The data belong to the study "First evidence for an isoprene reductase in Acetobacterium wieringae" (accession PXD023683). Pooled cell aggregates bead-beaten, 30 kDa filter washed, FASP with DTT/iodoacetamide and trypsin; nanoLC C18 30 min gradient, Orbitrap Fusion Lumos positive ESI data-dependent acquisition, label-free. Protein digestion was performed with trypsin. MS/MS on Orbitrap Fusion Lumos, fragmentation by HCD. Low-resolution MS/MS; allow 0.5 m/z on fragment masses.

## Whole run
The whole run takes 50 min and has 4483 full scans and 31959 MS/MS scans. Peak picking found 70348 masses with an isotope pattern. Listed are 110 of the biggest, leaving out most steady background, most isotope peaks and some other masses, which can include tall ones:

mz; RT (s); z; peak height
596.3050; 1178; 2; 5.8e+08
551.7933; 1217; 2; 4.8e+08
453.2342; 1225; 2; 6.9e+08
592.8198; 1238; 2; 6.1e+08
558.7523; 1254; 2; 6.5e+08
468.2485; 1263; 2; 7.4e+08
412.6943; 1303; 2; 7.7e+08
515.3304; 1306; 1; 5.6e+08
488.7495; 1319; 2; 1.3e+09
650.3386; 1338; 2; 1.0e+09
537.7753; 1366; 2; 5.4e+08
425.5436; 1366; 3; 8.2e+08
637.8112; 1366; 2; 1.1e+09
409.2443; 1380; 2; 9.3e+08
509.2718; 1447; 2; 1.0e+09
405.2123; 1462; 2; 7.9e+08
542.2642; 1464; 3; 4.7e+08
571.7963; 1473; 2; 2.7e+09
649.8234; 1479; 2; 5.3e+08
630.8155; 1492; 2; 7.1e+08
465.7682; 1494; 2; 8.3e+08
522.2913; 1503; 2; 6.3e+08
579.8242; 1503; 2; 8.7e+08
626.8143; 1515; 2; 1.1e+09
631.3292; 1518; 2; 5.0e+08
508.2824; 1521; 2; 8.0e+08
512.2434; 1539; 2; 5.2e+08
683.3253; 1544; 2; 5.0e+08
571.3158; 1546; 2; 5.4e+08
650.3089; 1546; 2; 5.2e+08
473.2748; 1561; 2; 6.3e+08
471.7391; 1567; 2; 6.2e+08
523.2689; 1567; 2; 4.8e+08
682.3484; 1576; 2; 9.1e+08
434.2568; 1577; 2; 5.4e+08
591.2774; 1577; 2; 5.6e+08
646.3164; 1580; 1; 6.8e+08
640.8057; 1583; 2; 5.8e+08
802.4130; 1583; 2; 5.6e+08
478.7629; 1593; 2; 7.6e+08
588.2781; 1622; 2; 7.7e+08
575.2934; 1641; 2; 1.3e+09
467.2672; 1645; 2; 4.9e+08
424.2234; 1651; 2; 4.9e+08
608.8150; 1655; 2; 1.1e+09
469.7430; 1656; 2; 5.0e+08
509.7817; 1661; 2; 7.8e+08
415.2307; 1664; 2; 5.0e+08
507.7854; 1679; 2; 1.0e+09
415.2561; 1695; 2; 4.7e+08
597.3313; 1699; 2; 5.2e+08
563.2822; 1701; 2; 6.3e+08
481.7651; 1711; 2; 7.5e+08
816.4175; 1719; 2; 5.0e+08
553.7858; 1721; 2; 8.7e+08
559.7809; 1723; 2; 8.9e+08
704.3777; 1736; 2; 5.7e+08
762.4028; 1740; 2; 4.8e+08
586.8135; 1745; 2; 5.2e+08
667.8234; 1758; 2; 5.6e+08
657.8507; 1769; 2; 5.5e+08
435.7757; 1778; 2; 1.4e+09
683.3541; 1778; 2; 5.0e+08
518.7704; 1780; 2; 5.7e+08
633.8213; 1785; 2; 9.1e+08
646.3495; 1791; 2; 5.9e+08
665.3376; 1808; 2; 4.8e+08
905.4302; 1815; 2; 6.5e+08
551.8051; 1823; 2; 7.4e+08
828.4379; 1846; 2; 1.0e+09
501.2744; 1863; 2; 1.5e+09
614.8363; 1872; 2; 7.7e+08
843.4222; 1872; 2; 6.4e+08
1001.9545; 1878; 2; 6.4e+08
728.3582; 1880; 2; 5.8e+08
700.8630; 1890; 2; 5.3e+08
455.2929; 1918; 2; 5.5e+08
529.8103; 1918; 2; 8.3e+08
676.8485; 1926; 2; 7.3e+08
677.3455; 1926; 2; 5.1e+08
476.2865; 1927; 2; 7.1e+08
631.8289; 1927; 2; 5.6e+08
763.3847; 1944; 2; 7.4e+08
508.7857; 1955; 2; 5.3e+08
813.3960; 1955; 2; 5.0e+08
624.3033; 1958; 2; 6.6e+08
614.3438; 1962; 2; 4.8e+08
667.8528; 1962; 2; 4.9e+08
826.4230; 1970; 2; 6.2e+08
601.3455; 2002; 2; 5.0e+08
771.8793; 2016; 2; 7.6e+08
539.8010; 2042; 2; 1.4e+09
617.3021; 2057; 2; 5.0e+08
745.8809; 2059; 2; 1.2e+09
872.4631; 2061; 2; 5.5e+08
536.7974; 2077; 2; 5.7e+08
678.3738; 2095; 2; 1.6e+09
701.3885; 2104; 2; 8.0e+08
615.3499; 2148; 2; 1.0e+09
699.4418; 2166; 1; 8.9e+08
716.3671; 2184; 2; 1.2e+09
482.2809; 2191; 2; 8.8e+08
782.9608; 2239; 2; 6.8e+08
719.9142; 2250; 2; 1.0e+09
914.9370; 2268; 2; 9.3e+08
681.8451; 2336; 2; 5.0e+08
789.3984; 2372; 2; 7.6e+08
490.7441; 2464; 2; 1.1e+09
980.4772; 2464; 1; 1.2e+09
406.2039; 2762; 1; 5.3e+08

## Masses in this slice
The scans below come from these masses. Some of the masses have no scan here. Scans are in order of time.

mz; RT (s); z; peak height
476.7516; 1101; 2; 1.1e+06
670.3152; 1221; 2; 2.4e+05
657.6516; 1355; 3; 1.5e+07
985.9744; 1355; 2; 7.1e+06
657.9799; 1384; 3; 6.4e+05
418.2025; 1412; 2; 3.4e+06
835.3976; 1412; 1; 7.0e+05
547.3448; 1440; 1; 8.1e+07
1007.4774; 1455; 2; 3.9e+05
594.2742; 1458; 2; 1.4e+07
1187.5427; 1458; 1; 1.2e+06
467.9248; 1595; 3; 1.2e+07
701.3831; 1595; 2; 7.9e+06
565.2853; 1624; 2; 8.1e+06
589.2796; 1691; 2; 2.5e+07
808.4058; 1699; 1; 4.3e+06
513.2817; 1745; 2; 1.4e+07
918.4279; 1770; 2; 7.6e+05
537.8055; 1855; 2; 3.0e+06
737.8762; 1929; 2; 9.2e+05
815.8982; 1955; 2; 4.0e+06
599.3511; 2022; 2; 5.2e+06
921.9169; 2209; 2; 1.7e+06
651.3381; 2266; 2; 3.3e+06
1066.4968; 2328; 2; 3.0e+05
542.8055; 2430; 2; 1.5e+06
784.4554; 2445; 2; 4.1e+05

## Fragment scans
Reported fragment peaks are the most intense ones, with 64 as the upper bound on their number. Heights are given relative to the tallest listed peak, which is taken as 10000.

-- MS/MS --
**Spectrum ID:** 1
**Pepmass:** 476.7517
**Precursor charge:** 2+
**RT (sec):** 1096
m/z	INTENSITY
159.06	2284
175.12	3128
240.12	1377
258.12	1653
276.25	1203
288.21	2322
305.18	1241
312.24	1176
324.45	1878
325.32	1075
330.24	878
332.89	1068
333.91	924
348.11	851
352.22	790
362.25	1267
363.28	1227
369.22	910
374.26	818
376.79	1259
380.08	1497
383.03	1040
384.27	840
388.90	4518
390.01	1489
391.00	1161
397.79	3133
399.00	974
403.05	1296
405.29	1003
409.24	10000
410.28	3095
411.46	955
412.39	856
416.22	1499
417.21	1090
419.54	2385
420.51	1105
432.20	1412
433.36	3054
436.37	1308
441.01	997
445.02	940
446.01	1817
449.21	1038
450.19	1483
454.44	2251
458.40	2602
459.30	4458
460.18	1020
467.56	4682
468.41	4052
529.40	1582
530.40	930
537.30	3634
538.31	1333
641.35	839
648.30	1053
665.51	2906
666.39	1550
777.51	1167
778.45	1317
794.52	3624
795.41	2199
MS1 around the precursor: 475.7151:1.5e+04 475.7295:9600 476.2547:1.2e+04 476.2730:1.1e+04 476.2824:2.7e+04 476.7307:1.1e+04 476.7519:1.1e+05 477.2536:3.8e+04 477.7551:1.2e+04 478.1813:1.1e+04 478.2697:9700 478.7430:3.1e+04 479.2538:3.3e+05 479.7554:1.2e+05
Fragment assignments:
mz,ion
175.12,y1
312.24,y2
409.24,y3
537.30,y4
665.51,y5
794.52,y6
397.79,y6²⁺
433.36,y7²⁺
159.06,b2
288.21,b3
416.22,b4
641.35,b6
778.45,b7
467.56,precursor-H2O²⁺
410.28,y3 iso1
538.31,y4 iso1
666.39,y5 iso1
795.41,y6 iso1
Leading candidate: SAEQKPHR (almost certain, 99%)

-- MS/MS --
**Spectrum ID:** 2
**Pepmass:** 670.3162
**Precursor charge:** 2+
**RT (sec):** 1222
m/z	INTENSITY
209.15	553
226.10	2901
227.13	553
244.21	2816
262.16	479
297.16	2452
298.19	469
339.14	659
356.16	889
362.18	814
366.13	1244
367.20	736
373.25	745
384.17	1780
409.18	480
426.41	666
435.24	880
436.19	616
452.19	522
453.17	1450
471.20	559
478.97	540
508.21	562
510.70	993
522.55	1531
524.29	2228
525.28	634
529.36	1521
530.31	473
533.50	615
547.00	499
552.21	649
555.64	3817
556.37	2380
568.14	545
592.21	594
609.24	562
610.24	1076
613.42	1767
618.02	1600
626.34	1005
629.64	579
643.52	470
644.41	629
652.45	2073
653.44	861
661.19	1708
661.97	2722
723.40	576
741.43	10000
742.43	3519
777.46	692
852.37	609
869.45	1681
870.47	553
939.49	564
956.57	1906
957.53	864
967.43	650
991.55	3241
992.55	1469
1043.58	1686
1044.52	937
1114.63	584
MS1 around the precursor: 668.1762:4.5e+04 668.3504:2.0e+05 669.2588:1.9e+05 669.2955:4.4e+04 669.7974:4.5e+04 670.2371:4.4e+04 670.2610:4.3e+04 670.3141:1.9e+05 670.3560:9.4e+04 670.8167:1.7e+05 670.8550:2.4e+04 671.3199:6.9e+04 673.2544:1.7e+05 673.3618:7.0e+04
Fragment assignments:
mz,ion
373.25,y3
529.36,y4
644.41,y5
741.43,y6
869.45,y7
435.24,y7²⁺
956.57,y8
478.97,y8²⁺
1043.58,y9
522.55,y9²⁺
1114.63,y10
226.10,b2
297.16,b3
384.17,b4
471.20,b5
967.43,b9
626.34,y5-H2O
723.40,y6-H2O
852.37,y7-NH3
209.15,b2-NH3
366.13,b4-H2O
453.17,b5-H2O
356.16,a4
661.19,precursor-H2O²⁺
530.31,y4 iso1
742.43,y6 iso1
870.47,y7 iso1
957.53,y8 iso1
1044.52,y9 iso1
Leading candidate: (pyro)-QNASSQPDRPEK (almost certain, 99%)

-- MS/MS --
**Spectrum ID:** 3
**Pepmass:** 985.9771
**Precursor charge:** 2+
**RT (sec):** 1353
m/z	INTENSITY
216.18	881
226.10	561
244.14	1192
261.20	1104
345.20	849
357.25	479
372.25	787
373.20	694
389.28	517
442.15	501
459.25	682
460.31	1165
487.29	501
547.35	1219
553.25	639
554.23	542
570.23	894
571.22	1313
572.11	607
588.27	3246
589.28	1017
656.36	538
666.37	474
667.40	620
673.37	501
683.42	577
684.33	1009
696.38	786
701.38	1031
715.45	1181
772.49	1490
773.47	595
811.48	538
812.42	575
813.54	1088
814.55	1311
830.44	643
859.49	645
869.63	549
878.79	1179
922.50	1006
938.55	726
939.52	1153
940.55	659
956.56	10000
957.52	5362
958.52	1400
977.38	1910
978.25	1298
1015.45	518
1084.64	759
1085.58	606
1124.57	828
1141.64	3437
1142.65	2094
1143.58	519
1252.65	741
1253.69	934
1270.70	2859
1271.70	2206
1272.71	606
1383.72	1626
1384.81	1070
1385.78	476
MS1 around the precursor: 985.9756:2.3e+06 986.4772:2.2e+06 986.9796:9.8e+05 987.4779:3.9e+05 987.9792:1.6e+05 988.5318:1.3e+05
Fragment assignments:
mz,ion
261.20,y2
389.28,y3
460.31,y4
547.35,y5
715.45,y7
772.49,y8
956.56,y10
1084.64,y11
1141.64,y12
1270.70,y13
1383.72,y14
878.79,y17²⁺
216.18,b2
345.20,b3
459.25,b4
588.27,b5
701.38,b6
830.44,b7
1015.45,b9
244.14,y2-NH3
372.25,y3-NH3
938.55,y10-H2O
939.52,y10-NH3
1124.57,y12-NH3
1252.65,y13-H2O
1253.69,y13-NH3
442.15,b4-NH3
570.23,b5-H2O
571.22,b5-NH3
684.33,b6-NH3
812.42,b7-H2O
673.37,a6
572.11,b5-NH3 iso1
589.28,b5 iso1
773.47,y8 iso1
940.55,y10-NH3 iso1
957.52,y10 iso1
1085.58,y11 iso1
1142.65,y12 iso1
1271.70,y13 iso1
1384.81,y14 iso1
Leading candidate: TNENEIEGKPSGPASAQNK (almost certain, 99%)

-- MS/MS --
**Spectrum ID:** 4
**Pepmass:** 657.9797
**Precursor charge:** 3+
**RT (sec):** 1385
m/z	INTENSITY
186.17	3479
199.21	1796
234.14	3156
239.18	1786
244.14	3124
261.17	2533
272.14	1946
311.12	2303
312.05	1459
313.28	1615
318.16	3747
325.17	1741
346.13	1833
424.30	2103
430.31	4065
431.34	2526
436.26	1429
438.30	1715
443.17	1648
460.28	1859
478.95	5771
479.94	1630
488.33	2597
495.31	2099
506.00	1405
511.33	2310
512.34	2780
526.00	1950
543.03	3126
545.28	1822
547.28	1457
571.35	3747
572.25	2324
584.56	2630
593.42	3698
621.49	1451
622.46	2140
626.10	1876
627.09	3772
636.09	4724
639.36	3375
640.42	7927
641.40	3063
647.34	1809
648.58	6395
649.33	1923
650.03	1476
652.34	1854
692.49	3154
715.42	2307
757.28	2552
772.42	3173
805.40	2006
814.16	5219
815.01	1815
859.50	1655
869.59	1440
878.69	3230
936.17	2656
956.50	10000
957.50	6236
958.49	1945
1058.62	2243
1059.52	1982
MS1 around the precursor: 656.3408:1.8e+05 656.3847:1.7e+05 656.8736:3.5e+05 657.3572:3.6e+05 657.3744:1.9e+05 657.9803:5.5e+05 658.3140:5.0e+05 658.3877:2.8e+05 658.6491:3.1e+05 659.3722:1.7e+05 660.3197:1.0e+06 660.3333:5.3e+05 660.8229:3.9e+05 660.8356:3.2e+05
Compared with scan 3, this peptide measures about 0.98 Da heavier. Shared peaks include scan 3's y2, y4, y5, y7, y8, y10 and y17²⁺.
Fragment assignments:
mz,ion
261.17,y2
460.28,y4
547.28,y5
715.42,y7
772.42,y8
859.50,y9
430.31,y9²⁺
956.50,y10
478.95,y10²⁺
543.03,y11²⁺
571.35,y12²⁺
636.09,y13²⁺
692.49,y14²⁺
814.16,y16²⁺
878.69,y17²⁺
936.17,y18²⁺
346.13,b3
318.16,a3
443.17,b4-NH3 or y4-NH3
757.28,y15²⁺ or b15²⁺
652.34,precursor-H2O³⁺
957.50,y10 iso1
Leading candidate: TN(deam)ENEIEGKPSGPASAQNK (about even, 60%); TNEN(deam)EIEGKPSGPASAQNK (less likely, 30%)

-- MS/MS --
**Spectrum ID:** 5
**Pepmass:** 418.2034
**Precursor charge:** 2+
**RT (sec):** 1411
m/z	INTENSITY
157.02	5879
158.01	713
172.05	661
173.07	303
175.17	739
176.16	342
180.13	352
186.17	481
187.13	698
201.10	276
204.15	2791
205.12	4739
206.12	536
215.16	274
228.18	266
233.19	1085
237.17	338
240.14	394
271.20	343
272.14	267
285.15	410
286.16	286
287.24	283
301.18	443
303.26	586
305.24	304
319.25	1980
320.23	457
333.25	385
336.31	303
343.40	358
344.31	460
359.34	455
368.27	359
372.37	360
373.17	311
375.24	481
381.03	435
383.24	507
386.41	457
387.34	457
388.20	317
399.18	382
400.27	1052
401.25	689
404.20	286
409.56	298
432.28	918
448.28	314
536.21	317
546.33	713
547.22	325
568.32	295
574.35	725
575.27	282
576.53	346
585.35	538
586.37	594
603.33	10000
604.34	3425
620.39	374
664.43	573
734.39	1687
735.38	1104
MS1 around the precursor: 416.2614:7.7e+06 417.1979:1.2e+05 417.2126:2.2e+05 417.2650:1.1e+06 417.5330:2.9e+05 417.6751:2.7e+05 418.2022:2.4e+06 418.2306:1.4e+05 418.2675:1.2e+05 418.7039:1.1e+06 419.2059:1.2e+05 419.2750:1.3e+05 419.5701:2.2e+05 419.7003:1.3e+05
Fragment assignments:
mz,ion
204.15,y2
319.25,y3
432.28,y4
546.33,y5
603.33,y6
734.39,y7
233.19,b2
404.20,b4
186.17,y2-H2O
187.13,y2-NH3
301.18,y3-H2O
585.35,y6-H2O
215.16,b2-H2O
205.12,a2
547.22,y5 iso1
604.34,y6 iso1
Leading candidate: TMGNLDGK (almost certain, 98%)

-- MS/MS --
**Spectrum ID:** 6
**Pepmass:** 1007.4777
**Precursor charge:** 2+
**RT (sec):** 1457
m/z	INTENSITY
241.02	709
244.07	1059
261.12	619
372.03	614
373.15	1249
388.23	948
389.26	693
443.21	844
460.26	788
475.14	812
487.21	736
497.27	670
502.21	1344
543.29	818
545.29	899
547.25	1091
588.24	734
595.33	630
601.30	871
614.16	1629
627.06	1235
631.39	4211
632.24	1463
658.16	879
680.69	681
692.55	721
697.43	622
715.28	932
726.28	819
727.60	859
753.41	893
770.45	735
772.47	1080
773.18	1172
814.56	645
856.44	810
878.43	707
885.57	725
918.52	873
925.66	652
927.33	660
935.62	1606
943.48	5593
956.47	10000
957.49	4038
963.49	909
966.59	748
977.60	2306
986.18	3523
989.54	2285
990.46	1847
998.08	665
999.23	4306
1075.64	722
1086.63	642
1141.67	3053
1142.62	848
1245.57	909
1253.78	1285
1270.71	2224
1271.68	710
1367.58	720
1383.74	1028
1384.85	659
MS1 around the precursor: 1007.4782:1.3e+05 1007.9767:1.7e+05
Compared with scan 3, this peptide measures about 43.00 Da heavier. The peaks in common include that scan's y5, y7, y8, y10, y12, y13, y14 and y17²⁺. Shifted by that mass: scan 3's b3 to 388.23, b4 to 502.21, b5 to 631.39.
Fragment assignments:
mz,ion
261.12,y2
389.26,y3
460.26,y4
547.25,y5
715.28,y7
772.47,y8
956.47,y10
1141.67,y12
1270.71,y13
1383.74,y14
692.55,y14²⁺
878.43,y17²⁺
935.62,y18²⁺
388.23,b3
502.21,b4
631.39,b5
443.21,y4-NH3
601.30,y6-NH3
697.43,y7-H2O
627.06,y13-H2O²⁺
241.02,b2-H2O
614.16,b5-NH3
726.28,b6-H2O
856.44,b7-NH3
632.24,b5 iso1
957.49,y10 iso1
1142.62,y12 iso1
1384.85,y14 iso1
Leading candidate: (carb)-TNENEIEGKPSGPASAQNK (highly likely, 90%)

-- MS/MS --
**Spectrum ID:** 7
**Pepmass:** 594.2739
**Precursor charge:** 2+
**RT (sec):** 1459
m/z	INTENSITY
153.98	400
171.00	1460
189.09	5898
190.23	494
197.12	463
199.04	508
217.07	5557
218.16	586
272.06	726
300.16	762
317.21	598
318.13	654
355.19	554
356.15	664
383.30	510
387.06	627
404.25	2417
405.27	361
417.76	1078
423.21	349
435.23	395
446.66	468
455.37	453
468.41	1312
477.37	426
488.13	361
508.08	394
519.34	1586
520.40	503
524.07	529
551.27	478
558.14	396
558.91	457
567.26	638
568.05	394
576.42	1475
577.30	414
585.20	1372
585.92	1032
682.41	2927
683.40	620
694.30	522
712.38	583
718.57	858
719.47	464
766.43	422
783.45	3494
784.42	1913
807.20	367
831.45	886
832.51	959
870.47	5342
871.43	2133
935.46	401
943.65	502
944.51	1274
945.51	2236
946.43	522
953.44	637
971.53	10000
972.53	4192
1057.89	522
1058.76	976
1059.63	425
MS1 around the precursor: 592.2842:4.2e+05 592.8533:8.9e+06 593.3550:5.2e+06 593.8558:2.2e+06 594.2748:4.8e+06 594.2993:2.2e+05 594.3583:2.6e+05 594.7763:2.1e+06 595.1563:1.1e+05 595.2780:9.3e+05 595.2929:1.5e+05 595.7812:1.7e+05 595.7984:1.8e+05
Fragment assignments:
mz,ion
317.21,y3
404.25,y4
519.34,y5
682.41,y6
783.45,y7
870.47,y8
971.53,y9
217.07,b2
318.13,b3
405.27,b4
871.43,b8
953.44,y9-H2O
199.04,b2-H2O
189.09,a2
585.20,precursor-H2O²⁺
520.40,y5 iso1
683.40,y6 iso1
972.53,y9 iso1
Leading candidate: SETSTYDSGIK (almost certain, 99%)

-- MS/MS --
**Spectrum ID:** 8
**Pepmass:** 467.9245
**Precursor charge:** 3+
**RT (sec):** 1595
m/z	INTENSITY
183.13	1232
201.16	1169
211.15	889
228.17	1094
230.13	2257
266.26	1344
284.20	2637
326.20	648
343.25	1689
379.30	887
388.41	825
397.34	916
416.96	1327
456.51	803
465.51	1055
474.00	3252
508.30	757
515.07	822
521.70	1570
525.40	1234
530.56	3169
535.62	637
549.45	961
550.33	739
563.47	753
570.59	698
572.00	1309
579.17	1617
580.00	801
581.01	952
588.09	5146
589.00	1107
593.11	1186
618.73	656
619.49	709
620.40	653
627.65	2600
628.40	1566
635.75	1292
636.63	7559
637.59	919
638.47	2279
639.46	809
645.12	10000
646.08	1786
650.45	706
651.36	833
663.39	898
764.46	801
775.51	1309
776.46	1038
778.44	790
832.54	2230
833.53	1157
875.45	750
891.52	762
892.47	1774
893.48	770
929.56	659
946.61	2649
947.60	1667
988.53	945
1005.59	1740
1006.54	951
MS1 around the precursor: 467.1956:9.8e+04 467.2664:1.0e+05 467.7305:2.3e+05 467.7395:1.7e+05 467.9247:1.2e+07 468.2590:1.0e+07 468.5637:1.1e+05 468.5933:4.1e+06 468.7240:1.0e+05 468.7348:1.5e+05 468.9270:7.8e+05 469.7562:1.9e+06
Fragment assignments:
mz,ion
284.20,y2
397.34,y3
525.40,y4
638.47,y5
775.51,y6
388.41,y6²⁺
832.54,y7
416.96,y7²⁺
946.61,y8
474.00,y8²⁺
530.56,y9²⁺
588.09,y10²⁺
645.12,y11²⁺
228.17,b2
343.25,b3
764.46,b7
1005.59,b9
628.40,b11²⁺
266.26,y2-H2O
379.30,y3-H2O
508.30,y4-NH3
929.56,y8-NH3
211.15,b2-NH3
326.20,b3-NH3
619.49,b11-H2O²⁺
639.46,y5 iso1
833.53,y7 iso1
947.60,y8 iso1
1006.54,b9 iso1
Leading candidate: INDLNGHLQIHK (almost certain, 99%)

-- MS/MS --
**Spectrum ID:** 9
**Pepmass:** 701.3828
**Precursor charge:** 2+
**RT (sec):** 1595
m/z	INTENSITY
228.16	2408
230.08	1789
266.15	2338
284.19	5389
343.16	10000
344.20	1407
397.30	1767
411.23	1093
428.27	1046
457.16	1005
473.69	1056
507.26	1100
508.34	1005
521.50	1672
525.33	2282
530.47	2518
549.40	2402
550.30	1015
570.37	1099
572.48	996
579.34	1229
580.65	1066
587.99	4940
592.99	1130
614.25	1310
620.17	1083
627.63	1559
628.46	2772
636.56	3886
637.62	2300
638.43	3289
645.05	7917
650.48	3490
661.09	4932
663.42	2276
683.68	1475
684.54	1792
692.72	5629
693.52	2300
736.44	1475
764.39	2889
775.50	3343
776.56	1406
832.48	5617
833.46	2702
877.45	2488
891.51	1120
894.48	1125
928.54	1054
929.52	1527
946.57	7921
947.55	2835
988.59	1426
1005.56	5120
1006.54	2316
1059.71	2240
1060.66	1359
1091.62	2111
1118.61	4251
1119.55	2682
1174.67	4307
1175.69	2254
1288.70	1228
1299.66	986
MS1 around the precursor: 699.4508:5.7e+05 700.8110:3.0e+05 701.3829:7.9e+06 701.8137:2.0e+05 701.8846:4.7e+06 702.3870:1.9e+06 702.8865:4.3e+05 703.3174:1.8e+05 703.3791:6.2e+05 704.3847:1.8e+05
The same neutral mass as scan 8, at another charge and at about the same time. Shared peaks include that scan's y4, y5, y6, y7, y8, y9²⁺, y10²⁺ and y11²⁺.
Fragment assignments:
mz,ion
284.19,y2
397.30,y3
525.33,y4
638.43,y5
775.50,y6
832.48,y7
946.57,y8
1059.71,y9
530.47,y9²⁺
1174.67,y10
587.99,y10²⁺
1288.70,y11
645.05,y11²⁺
228.16,b2
343.16,b3
570.37,b5
764.39,b7
877.45,b8
1005.56,b9
1118.61,b10
628.46,b11²⁺
266.15,y2-H2O
507.26,y4-H2O
928.54,y8-H2O
929.52,y8-NH3
988.59,b9-NH3
428.27,a4
736.44,a7
692.72,precursor-H2O²⁺
776.56,y6 iso1
833.46,y7 iso1
947.55,y8 iso1
1006.54,b9 iso1
1060.66,y9 iso1
1119.55,b10 iso1
1175.69,y10 iso1
Leading candidate: INDLNGHLQIHK (almost certain, 99%)

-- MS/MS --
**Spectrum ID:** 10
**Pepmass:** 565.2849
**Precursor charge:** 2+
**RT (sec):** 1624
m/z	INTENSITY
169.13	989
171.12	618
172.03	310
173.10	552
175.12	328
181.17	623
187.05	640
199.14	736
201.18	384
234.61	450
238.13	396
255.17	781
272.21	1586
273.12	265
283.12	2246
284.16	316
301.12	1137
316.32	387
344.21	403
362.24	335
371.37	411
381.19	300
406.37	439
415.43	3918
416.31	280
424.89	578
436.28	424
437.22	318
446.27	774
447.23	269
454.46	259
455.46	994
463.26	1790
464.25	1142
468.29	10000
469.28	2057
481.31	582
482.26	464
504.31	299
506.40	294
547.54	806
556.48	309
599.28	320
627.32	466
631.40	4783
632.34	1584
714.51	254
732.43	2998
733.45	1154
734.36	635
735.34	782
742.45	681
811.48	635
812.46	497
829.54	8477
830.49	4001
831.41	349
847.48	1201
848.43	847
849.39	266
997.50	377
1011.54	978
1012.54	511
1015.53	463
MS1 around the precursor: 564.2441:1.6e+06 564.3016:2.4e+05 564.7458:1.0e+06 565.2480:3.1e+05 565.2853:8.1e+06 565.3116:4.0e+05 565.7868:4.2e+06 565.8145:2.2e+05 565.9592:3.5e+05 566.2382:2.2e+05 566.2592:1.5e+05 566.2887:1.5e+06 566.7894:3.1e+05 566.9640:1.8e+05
Fragment assignments:
mz,ion
175.12,y1
272.21,y2
371.37,y3
468.29,y4
631.40,y5
316.32,y5²⁺
732.43,y6
829.54,y7
415.43,y7²⁺
187.05,b2
301.12,b3
255.17,y2-NH3
714.51,y6-H2O
811.48,y7-H2O
463.26,y8-H2O²⁺
169.13,b2-H2O
283.12,b3-H2O
381.19,b4-NH3
481.31,b5-H2O
469.28,y4 iso1
632.34,y5 iso1
733.45,y6 iso1
830.49,y7 iso1
Leading candidate: EGNPTYPVPR (almost certain, 99%)

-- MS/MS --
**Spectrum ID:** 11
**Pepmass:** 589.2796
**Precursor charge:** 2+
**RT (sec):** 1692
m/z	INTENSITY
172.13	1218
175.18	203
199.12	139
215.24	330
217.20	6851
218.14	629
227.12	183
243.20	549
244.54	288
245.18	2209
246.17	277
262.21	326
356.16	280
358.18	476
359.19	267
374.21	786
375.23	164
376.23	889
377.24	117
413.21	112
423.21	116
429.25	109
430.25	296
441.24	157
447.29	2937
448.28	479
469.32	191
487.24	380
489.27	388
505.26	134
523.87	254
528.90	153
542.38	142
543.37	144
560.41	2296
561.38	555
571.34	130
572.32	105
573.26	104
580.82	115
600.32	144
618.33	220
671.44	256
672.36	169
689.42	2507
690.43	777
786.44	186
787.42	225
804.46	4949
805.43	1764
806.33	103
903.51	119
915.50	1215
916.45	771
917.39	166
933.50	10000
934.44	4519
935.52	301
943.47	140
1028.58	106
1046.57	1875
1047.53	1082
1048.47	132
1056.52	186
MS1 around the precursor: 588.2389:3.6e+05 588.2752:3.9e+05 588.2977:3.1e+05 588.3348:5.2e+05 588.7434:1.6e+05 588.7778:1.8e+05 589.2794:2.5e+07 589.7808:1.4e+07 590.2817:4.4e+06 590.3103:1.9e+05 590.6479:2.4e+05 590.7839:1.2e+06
Fragment assignments:
mz,ion
175.18,y1
262.21,y2
376.23,y3
447.29,y4
560.41,y5
689.42,y6
804.46,y7
933.50,y8
1046.57,y9
523.87,y9²⁺
245.18,b2
374.21,b3
489.27,b4
618.33,b5
358.18,y3-H2O
430.25,y4-NH3
671.44,y6-H2O
787.42,y7-NH3
915.50,y8-H2O
356.16,b3-H2O
217.20,a2
375.23,b3 iso1
377.24,y3 iso1
448.28,y4 iso1
561.38,y5 iso1
690.43,y6 iso1
805.43,y7 iso1
934.44,y8 iso1
1047.53,y9 iso1
Leading candidate: MLEDEIANSR (almost certain, 99%)

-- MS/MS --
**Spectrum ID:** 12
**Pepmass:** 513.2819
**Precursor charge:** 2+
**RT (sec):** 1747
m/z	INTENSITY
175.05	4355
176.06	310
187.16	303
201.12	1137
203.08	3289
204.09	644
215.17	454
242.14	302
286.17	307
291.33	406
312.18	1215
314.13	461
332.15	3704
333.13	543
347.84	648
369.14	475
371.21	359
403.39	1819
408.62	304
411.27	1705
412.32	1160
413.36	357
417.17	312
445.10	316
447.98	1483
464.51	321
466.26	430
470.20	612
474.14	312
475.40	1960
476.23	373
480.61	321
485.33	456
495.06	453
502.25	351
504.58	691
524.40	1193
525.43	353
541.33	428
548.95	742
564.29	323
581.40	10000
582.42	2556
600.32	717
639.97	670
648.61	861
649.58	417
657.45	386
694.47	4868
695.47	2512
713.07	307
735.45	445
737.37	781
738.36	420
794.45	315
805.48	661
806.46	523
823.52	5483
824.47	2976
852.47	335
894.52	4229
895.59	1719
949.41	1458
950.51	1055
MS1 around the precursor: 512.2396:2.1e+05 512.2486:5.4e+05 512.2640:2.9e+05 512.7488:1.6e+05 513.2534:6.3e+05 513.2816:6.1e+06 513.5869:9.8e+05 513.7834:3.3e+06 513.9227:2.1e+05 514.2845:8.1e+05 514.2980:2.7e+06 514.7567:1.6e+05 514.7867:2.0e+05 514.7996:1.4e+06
Fragment assignments:
mz,ion
312.18,y2
411.27,y3
524.40,y4
581.40,y5
694.47,y6
347.84,y6²⁺
823.52,y7
894.52,y8
447.98,y8²⁺
203.08,b2
332.15,b3
502.25,b5
805.48,y7-H2O
403.39,y7-H2O²⁺
314.13,b3-H2O
175.05,y1 or a2
525.43,y4 iso1
582.42,y5 iso1
695.47,y6 iso1
824.47,y7 iso1
895.59,y8 iso1
Leading candidate: MAELGLVHR (almost certain, 99%)

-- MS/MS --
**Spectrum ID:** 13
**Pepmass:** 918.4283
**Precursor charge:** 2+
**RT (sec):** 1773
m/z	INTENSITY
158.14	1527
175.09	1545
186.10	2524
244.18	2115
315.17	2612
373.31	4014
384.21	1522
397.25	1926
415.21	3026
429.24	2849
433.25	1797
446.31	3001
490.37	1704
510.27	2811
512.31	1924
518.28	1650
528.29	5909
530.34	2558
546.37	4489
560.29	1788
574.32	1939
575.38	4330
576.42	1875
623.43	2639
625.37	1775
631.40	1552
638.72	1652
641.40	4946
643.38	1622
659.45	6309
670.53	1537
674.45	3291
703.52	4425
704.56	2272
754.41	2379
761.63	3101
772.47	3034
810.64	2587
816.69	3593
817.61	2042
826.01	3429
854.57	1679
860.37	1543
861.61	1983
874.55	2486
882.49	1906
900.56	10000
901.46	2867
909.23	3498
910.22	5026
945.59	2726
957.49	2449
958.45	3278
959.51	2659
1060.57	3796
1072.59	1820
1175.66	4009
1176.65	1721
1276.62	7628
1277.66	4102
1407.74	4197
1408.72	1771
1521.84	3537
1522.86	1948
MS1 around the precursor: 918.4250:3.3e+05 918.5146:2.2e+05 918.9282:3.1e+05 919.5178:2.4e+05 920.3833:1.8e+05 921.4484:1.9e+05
Fragment assignments:
mz,ion
175.09,y1
446.31,y4
575.38,y5
703.52,y6
816.69,y7
945.59,y8
1060.57,y9
1175.66,y10
1276.62,y11
1407.74,y12
1521.84,y13
761.63,y13²⁺
826.01,y14²⁺
861.61,y15²⁺
186.10,b2
315.17,b3
429.24,b4
560.29,b5
631.40,b11²⁺
643.38,b6-H2O
158.14,a2 or y1-NH3
909.23,precursor-H2O²⁺
576.42,y5 iso1
817.61,y7 iso1
1176.65,y10 iso1
1277.66,y11 iso1
1408.72,y12 iso1
1522.86,y13 iso1
Leading candidate: NAENMTDDEIKEAVTR (almost certain, 99%)

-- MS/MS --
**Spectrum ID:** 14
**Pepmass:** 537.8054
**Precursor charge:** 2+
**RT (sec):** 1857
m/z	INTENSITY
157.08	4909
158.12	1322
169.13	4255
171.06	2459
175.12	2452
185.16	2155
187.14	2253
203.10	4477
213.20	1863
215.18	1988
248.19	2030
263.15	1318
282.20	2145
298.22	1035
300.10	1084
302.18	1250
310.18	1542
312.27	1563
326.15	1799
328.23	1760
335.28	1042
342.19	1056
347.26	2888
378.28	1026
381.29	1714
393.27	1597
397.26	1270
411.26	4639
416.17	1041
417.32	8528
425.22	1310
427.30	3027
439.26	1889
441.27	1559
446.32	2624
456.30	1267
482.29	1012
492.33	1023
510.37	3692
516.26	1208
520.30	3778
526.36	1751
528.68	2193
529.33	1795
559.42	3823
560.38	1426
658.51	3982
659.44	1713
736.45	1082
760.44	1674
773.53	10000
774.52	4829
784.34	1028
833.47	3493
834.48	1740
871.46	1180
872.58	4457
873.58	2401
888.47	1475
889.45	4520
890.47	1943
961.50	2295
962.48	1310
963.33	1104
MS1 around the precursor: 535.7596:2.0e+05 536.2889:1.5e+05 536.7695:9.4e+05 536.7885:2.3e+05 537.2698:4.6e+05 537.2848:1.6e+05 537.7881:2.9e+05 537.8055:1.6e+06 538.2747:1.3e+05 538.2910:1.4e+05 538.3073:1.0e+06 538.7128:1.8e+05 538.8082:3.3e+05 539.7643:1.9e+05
Fragment assignments:
mz,ion
248.19,y2
347.26,y3
446.32,y4
559.42,y5
658.51,y6
773.53,y7
872.58,y8
203.10,b2
302.18,b3
417.32,b4
516.26,b5
185.16,b2-H2O
175.12,a2
528.68,precursor-H2O²⁺
560.38,y5 iso1
659.44,y6 iso1
774.52,y7 iso1
873.58,y8 iso1
Leading candidate: SDVDVIVVTK (almost certain, 99%)

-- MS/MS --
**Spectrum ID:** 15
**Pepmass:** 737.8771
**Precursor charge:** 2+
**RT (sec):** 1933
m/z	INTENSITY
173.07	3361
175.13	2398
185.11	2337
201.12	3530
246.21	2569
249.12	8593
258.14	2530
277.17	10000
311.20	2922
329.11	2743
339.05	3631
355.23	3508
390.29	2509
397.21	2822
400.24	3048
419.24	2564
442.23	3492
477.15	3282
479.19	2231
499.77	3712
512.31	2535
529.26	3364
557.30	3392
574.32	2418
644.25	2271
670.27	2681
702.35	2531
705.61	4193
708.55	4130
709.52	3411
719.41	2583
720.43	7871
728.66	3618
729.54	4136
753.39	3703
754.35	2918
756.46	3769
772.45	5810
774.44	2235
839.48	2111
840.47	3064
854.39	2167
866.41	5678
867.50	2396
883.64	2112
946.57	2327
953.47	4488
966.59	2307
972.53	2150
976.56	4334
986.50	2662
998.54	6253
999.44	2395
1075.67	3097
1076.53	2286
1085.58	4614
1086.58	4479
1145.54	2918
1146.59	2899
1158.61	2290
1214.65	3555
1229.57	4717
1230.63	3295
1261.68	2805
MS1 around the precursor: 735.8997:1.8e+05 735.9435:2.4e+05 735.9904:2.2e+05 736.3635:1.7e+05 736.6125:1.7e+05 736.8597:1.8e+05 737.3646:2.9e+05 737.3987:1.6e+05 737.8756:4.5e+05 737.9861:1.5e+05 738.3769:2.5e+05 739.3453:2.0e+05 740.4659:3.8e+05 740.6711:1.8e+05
Fragment assignments:
mz,ion
246.21,y2
529.26,y5
644.25,y6
772.45,y7
998.54,y9
499.77,y9²⁺
1085.58,y10
277.17,b2
390.29,b3
574.32,b5
946.57,b8
1158.61,b10
1229.57,b11
512.31,y5-NH3
249.12,a2
728.66,precursor-H2O²⁺
999.44,y9 iso1
1230.63,b11 iso1
Leading candidate: YLLSPEKDPDALN (almost certain, 99%)

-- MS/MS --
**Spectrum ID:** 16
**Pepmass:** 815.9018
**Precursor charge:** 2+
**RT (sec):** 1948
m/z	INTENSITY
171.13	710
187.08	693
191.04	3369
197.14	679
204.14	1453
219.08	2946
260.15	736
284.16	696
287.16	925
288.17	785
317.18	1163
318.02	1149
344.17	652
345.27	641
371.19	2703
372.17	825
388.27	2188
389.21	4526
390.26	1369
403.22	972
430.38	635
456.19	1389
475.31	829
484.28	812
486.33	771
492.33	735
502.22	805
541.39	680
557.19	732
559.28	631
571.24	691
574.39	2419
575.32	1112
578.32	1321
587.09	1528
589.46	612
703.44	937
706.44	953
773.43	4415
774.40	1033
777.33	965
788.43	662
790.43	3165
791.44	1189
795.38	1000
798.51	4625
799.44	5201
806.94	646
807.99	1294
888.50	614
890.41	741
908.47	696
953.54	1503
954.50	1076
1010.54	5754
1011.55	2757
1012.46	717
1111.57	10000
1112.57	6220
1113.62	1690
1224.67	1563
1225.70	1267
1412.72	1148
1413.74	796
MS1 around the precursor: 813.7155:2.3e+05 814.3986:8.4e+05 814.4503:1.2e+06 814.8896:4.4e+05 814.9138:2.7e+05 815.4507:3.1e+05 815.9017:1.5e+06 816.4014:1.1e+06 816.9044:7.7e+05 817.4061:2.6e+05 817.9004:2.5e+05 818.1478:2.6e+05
Fragment assignments:
mz,ion
204.14,y2
317.18,y3
388.27,y4
574.39,y6
703.44,y7
790.43,y8
953.54,y9
1010.54,y10
1111.57,y11
1224.67,y12
1412.72,y14
219.08,b2
187.08,y2-NH3
371.19,y4-NH3
773.43,y8-NH3
389.21,b4-H2O
502.22,b5-H2O
191.04,a2
492.33,a5
806.94,precursor-H2O²⁺
372.17,y4-NH3 iso1
390.26,b4-H2O iso1
575.32,y6 iso1
774.40,y8-NH3 iso1
791.44,y8 iso1
954.50,y9 iso1
1011.55,y10 iso1
1112.57,y11 iso1
1225.70,y12 iso1
1413.74,y14 iso1
Leading candidate: AFSTITGYSEGEALGK (almost certain, 99%)

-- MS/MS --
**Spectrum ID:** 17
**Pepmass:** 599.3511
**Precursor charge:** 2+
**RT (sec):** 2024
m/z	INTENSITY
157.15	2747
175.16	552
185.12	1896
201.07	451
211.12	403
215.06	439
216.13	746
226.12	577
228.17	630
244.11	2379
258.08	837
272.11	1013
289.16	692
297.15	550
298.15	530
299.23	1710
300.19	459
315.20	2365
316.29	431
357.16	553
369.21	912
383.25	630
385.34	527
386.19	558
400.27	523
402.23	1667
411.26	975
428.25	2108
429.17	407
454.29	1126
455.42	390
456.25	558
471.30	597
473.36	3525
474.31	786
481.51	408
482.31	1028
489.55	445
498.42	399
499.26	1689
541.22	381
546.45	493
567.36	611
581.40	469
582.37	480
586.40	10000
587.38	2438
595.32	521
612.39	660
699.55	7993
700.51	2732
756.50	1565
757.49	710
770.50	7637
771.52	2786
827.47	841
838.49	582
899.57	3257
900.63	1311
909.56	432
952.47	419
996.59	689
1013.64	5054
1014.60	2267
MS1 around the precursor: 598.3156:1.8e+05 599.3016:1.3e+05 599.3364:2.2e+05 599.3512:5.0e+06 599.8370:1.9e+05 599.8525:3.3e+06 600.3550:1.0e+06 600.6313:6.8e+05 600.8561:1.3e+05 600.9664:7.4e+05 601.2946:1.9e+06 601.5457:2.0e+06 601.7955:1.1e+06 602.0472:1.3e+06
Fragment assignments:
mz,ion
175.16,y1
289.16,y2
402.23,y3
473.36,y4
586.40,y5
699.55,y6
770.50,y7
899.57,y8
1013.64,y9
185.12,b2
299.23,b3
428.25,b4
499.26,b5
612.39,b6
909.56,b9
272.11,y2-NH3
385.34,y3-NH3
456.25,y4-NH3
996.59,y9-NH3
411.26,b4-NH3
482.31,b5-NH3
595.32,b6-NH3
400.27,a4
471.30,a5
157.15,a2 or y1-H2O
429.17,b4 iso1
474.31,y4 iso1
587.38,y5 iso1
700.51,y6 iso1
771.52,y7 iso1
900.63,y8 iso1
1014.60,y9 iso1
Leading candidate: ALNEAIIAINR (almost certain, 99%)

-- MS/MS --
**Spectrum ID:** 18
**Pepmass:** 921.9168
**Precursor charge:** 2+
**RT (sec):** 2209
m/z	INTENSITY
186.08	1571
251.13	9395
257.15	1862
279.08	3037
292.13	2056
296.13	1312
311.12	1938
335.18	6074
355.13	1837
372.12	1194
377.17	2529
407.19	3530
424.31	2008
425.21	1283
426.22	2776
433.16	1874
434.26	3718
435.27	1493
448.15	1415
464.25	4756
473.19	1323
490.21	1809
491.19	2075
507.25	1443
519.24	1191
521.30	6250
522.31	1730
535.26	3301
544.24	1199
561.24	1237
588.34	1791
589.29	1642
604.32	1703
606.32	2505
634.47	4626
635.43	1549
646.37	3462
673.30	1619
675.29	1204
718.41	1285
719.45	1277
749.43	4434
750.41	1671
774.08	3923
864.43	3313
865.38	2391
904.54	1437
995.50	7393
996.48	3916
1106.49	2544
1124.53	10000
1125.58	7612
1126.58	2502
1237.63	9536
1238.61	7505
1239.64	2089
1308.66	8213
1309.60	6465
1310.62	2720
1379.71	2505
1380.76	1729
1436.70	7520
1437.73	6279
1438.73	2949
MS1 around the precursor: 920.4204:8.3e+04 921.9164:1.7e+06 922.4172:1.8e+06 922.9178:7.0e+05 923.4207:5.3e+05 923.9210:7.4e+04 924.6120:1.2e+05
Fragment assignments:
mz,ion
335.18,y3
434.26,y4
521.30,y5
634.47,y6
749.43,y7
864.43,y8
995.50,y9
1124.53,y10
1237.63,y11
1308.66,y12
1379.71,y13
1436.70,y14
279.08,b2
407.19,b3
464.25,b4
535.26,b5
606.32,b6
1106.49,y10-H2O
588.34,b6-H2O
251.13,a2
507.25,a5
435.27,y4 iso1
522.31,y5 iso1
635.43,y6 iso1
750.41,y7 iso1
996.48,y9 iso1
1125.58,y10 iso1
1238.61,y11 iso1
1309.60,y12 iso1
1380.76,y13 iso1
1437.73,y14 iso1
Leading candidate: DYQGAALEMDDLSVGMK (almost certain, 99%)

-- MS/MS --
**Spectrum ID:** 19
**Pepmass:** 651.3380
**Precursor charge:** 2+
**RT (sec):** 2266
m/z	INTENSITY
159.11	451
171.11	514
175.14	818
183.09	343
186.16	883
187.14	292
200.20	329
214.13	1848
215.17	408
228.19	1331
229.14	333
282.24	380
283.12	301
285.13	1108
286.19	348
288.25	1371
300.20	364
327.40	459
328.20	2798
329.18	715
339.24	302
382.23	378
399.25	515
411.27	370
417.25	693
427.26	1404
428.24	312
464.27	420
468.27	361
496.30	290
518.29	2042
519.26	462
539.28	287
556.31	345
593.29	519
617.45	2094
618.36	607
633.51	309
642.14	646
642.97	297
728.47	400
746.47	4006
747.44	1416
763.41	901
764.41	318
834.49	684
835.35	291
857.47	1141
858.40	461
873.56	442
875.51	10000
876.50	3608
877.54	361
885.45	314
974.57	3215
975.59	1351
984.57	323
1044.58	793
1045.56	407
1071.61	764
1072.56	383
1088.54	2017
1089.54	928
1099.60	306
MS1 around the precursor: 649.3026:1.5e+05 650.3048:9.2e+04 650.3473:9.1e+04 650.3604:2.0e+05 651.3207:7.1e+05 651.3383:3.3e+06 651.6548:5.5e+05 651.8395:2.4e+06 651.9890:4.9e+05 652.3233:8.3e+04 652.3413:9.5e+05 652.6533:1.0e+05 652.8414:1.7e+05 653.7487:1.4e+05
Fragment assignments:
mz,ion
175.14,y1
288.25,y2
417.25,y3
518.29,y4
617.45,y5
746.47,y6
875.51,y7
974.57,y8
1088.54,y9
214.13,b2
328.20,b3
427.26,b4
556.31,b5
885.45,b8
728.47,y6-H2O
1071.61,y9-NH3
539.28,b5-NH3
186.16,a2
300.20,a3
1099.60,a10
857.47,y7-H2O or a8
428.24,b4 iso1
519.26,y4 iso1
618.36,y5 iso1
747.44,y6 iso1
876.50,y7 iso1
975.59,y8 iso1
1072.56,y9-NH3 iso1
1089.54,y9 iso1
Leading candidate: (carb)-GLNVEEVTELR (highly likely, 85%); something else (less likely, 15%)

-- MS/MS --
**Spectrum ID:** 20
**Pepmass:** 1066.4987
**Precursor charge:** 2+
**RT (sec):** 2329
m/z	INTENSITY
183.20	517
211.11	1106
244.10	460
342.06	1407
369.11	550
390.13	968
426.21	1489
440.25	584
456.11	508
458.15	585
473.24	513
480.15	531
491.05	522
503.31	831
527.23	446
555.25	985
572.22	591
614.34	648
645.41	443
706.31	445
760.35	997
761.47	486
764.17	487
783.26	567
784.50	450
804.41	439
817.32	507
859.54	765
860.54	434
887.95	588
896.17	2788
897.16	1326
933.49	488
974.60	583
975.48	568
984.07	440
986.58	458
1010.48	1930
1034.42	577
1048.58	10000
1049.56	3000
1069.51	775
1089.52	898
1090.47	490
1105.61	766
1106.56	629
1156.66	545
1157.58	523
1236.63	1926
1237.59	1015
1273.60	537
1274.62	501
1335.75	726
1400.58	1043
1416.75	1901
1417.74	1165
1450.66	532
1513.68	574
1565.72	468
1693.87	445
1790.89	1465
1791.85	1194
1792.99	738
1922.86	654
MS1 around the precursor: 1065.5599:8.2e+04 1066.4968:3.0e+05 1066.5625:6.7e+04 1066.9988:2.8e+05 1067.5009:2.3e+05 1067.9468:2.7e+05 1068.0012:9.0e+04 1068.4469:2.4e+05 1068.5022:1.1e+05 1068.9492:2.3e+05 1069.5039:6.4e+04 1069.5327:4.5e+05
Fragment assignments:
mz,ion
390.13,y3
503.31,y4
760.35,y6
859.54,y7
974.60,y8
1089.52,y9
1236.63,y10
1335.75,y11
1693.87,y14
1790.89,y15
211.11,b2
342.06,b3
1273.60,b11
614.34,y5-NH3
183.20,a2
896.17,y15²⁺ or b8
761.47,y6 iso1
860.54,y7 iso1
1090.47,y9 iso1
1237.59,y10 iso1
1274.62,b11 iso1
1791.85,y15 iso1
Leading candidate: IPMPEDNVFDDVEQLNEK (almost certain, 99%)

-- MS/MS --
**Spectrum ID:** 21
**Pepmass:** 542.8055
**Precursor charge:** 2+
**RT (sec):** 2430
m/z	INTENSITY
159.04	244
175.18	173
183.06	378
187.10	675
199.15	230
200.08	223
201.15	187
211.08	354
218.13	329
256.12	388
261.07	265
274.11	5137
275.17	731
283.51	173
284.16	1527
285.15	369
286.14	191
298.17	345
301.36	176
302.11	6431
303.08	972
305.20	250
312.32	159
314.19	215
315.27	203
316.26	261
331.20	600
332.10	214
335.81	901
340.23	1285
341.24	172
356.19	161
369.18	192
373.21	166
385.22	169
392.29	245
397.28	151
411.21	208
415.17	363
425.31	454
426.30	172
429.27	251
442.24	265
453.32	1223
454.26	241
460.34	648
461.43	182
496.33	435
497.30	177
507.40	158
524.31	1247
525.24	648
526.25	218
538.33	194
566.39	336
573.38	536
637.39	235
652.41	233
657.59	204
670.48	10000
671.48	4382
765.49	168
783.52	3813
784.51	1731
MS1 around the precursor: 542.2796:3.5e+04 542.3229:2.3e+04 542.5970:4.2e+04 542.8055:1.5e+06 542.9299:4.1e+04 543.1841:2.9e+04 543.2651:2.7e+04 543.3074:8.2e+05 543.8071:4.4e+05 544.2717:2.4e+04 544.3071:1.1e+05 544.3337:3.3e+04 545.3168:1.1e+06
Fragment assignments:
mz,ion
218.13,y2
331.20,y3
460.34,y4
573.38,y5
670.48,y6
335.81,y6²⁺
783.52,y7
392.29,y7²⁺
302.11,b2
415.17,b3
314.19,y3-NH3
442.24,y4-H2O
652.41,y6-H2O
284.16,b2-H2O
274.11,a2
159.04,W immonium
461.43,y4 iso1
671.48,y6 iso1
784.51,y7 iso1
Leading candidate: DWLPLELAK (almost certain, 99%)

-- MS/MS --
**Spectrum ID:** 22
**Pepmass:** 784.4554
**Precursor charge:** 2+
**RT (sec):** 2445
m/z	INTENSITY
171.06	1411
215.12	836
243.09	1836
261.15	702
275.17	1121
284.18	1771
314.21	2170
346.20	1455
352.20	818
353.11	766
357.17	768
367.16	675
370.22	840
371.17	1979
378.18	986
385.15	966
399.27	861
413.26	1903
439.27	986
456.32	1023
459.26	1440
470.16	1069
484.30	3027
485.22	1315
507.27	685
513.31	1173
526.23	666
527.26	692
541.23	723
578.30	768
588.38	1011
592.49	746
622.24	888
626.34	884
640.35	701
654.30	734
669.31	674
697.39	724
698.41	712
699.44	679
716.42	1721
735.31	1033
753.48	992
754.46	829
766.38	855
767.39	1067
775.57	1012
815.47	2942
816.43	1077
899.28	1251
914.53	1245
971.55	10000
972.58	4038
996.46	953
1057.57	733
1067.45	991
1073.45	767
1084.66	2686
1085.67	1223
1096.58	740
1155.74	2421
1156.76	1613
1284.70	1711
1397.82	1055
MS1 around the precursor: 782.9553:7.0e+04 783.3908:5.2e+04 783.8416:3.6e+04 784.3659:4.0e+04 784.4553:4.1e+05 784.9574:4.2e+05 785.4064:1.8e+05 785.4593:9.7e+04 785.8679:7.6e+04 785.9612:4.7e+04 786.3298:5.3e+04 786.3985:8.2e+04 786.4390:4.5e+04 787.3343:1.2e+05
Fragment assignments:
mz,ion
275.17,y3
346.20,y4
459.26,y5
588.38,y6
716.42,y7
815.47,y8
914.53,y9
971.55,y10
1084.66,y11
1155.74,y12
578.30,y12²⁺
1284.70,y13
1397.82,y14
171.06,b2
284.18,b3
413.26,b4
484.30,b5
654.30,b7
753.48,b8
399.27,y8-H2O²⁺
385.15,a4
456.32,a5
626.34,a7
775.57,precursor-H2O²⁺
485.22,b5 iso1
816.43,y8 iso1
972.58,y10 iso1
1085.67,y11 iso1
1156.76,y12 iso1
Leading candidate: AVIEAIGVVQEIAGAK (almost certain, 99%)

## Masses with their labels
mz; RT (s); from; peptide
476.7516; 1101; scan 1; SAEQKPHR
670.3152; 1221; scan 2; (pyro)-QNASSQPDRPEK
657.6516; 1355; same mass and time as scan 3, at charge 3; TNENEIEGKPSGPASAQNK
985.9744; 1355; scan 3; TNENEIEGKPSGPASAQNK
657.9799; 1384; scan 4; TN(deam)ENEIEGKPSGPASAQNK (site uncertain)
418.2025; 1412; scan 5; TMGNLDGK
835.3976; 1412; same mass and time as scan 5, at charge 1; TMGNLDGK
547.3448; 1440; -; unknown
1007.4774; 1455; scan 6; (carb)-TNENEIEGKPSGPASAQNK
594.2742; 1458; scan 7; SETSTYDSGIK
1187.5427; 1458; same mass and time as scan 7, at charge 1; SETSTYDSGIK
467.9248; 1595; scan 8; INDLNGHLQIHK
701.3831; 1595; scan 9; INDLNGHLQIHK
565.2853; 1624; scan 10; EGNPTYPVPR
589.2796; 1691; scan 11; MLEDEIANSR
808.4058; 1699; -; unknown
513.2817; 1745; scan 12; MAELGLVHR
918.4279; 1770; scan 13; NAENMTDDEIKEAVTR
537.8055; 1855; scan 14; SDVDVIVVTK
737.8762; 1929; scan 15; YLLSPEKDPDALN
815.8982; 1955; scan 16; AFSTITGYSEGEALGK
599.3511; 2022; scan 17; ALNEAIIAINR
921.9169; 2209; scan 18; DYQGAALEMDDLSVGMK
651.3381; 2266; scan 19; (carb)-GLNVEEVTELR
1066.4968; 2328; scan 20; IPMPEDNVFDDVEQLNEK
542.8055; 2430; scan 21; DWLPLELAK
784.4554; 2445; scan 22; AVIEAIGVVQEIAGAK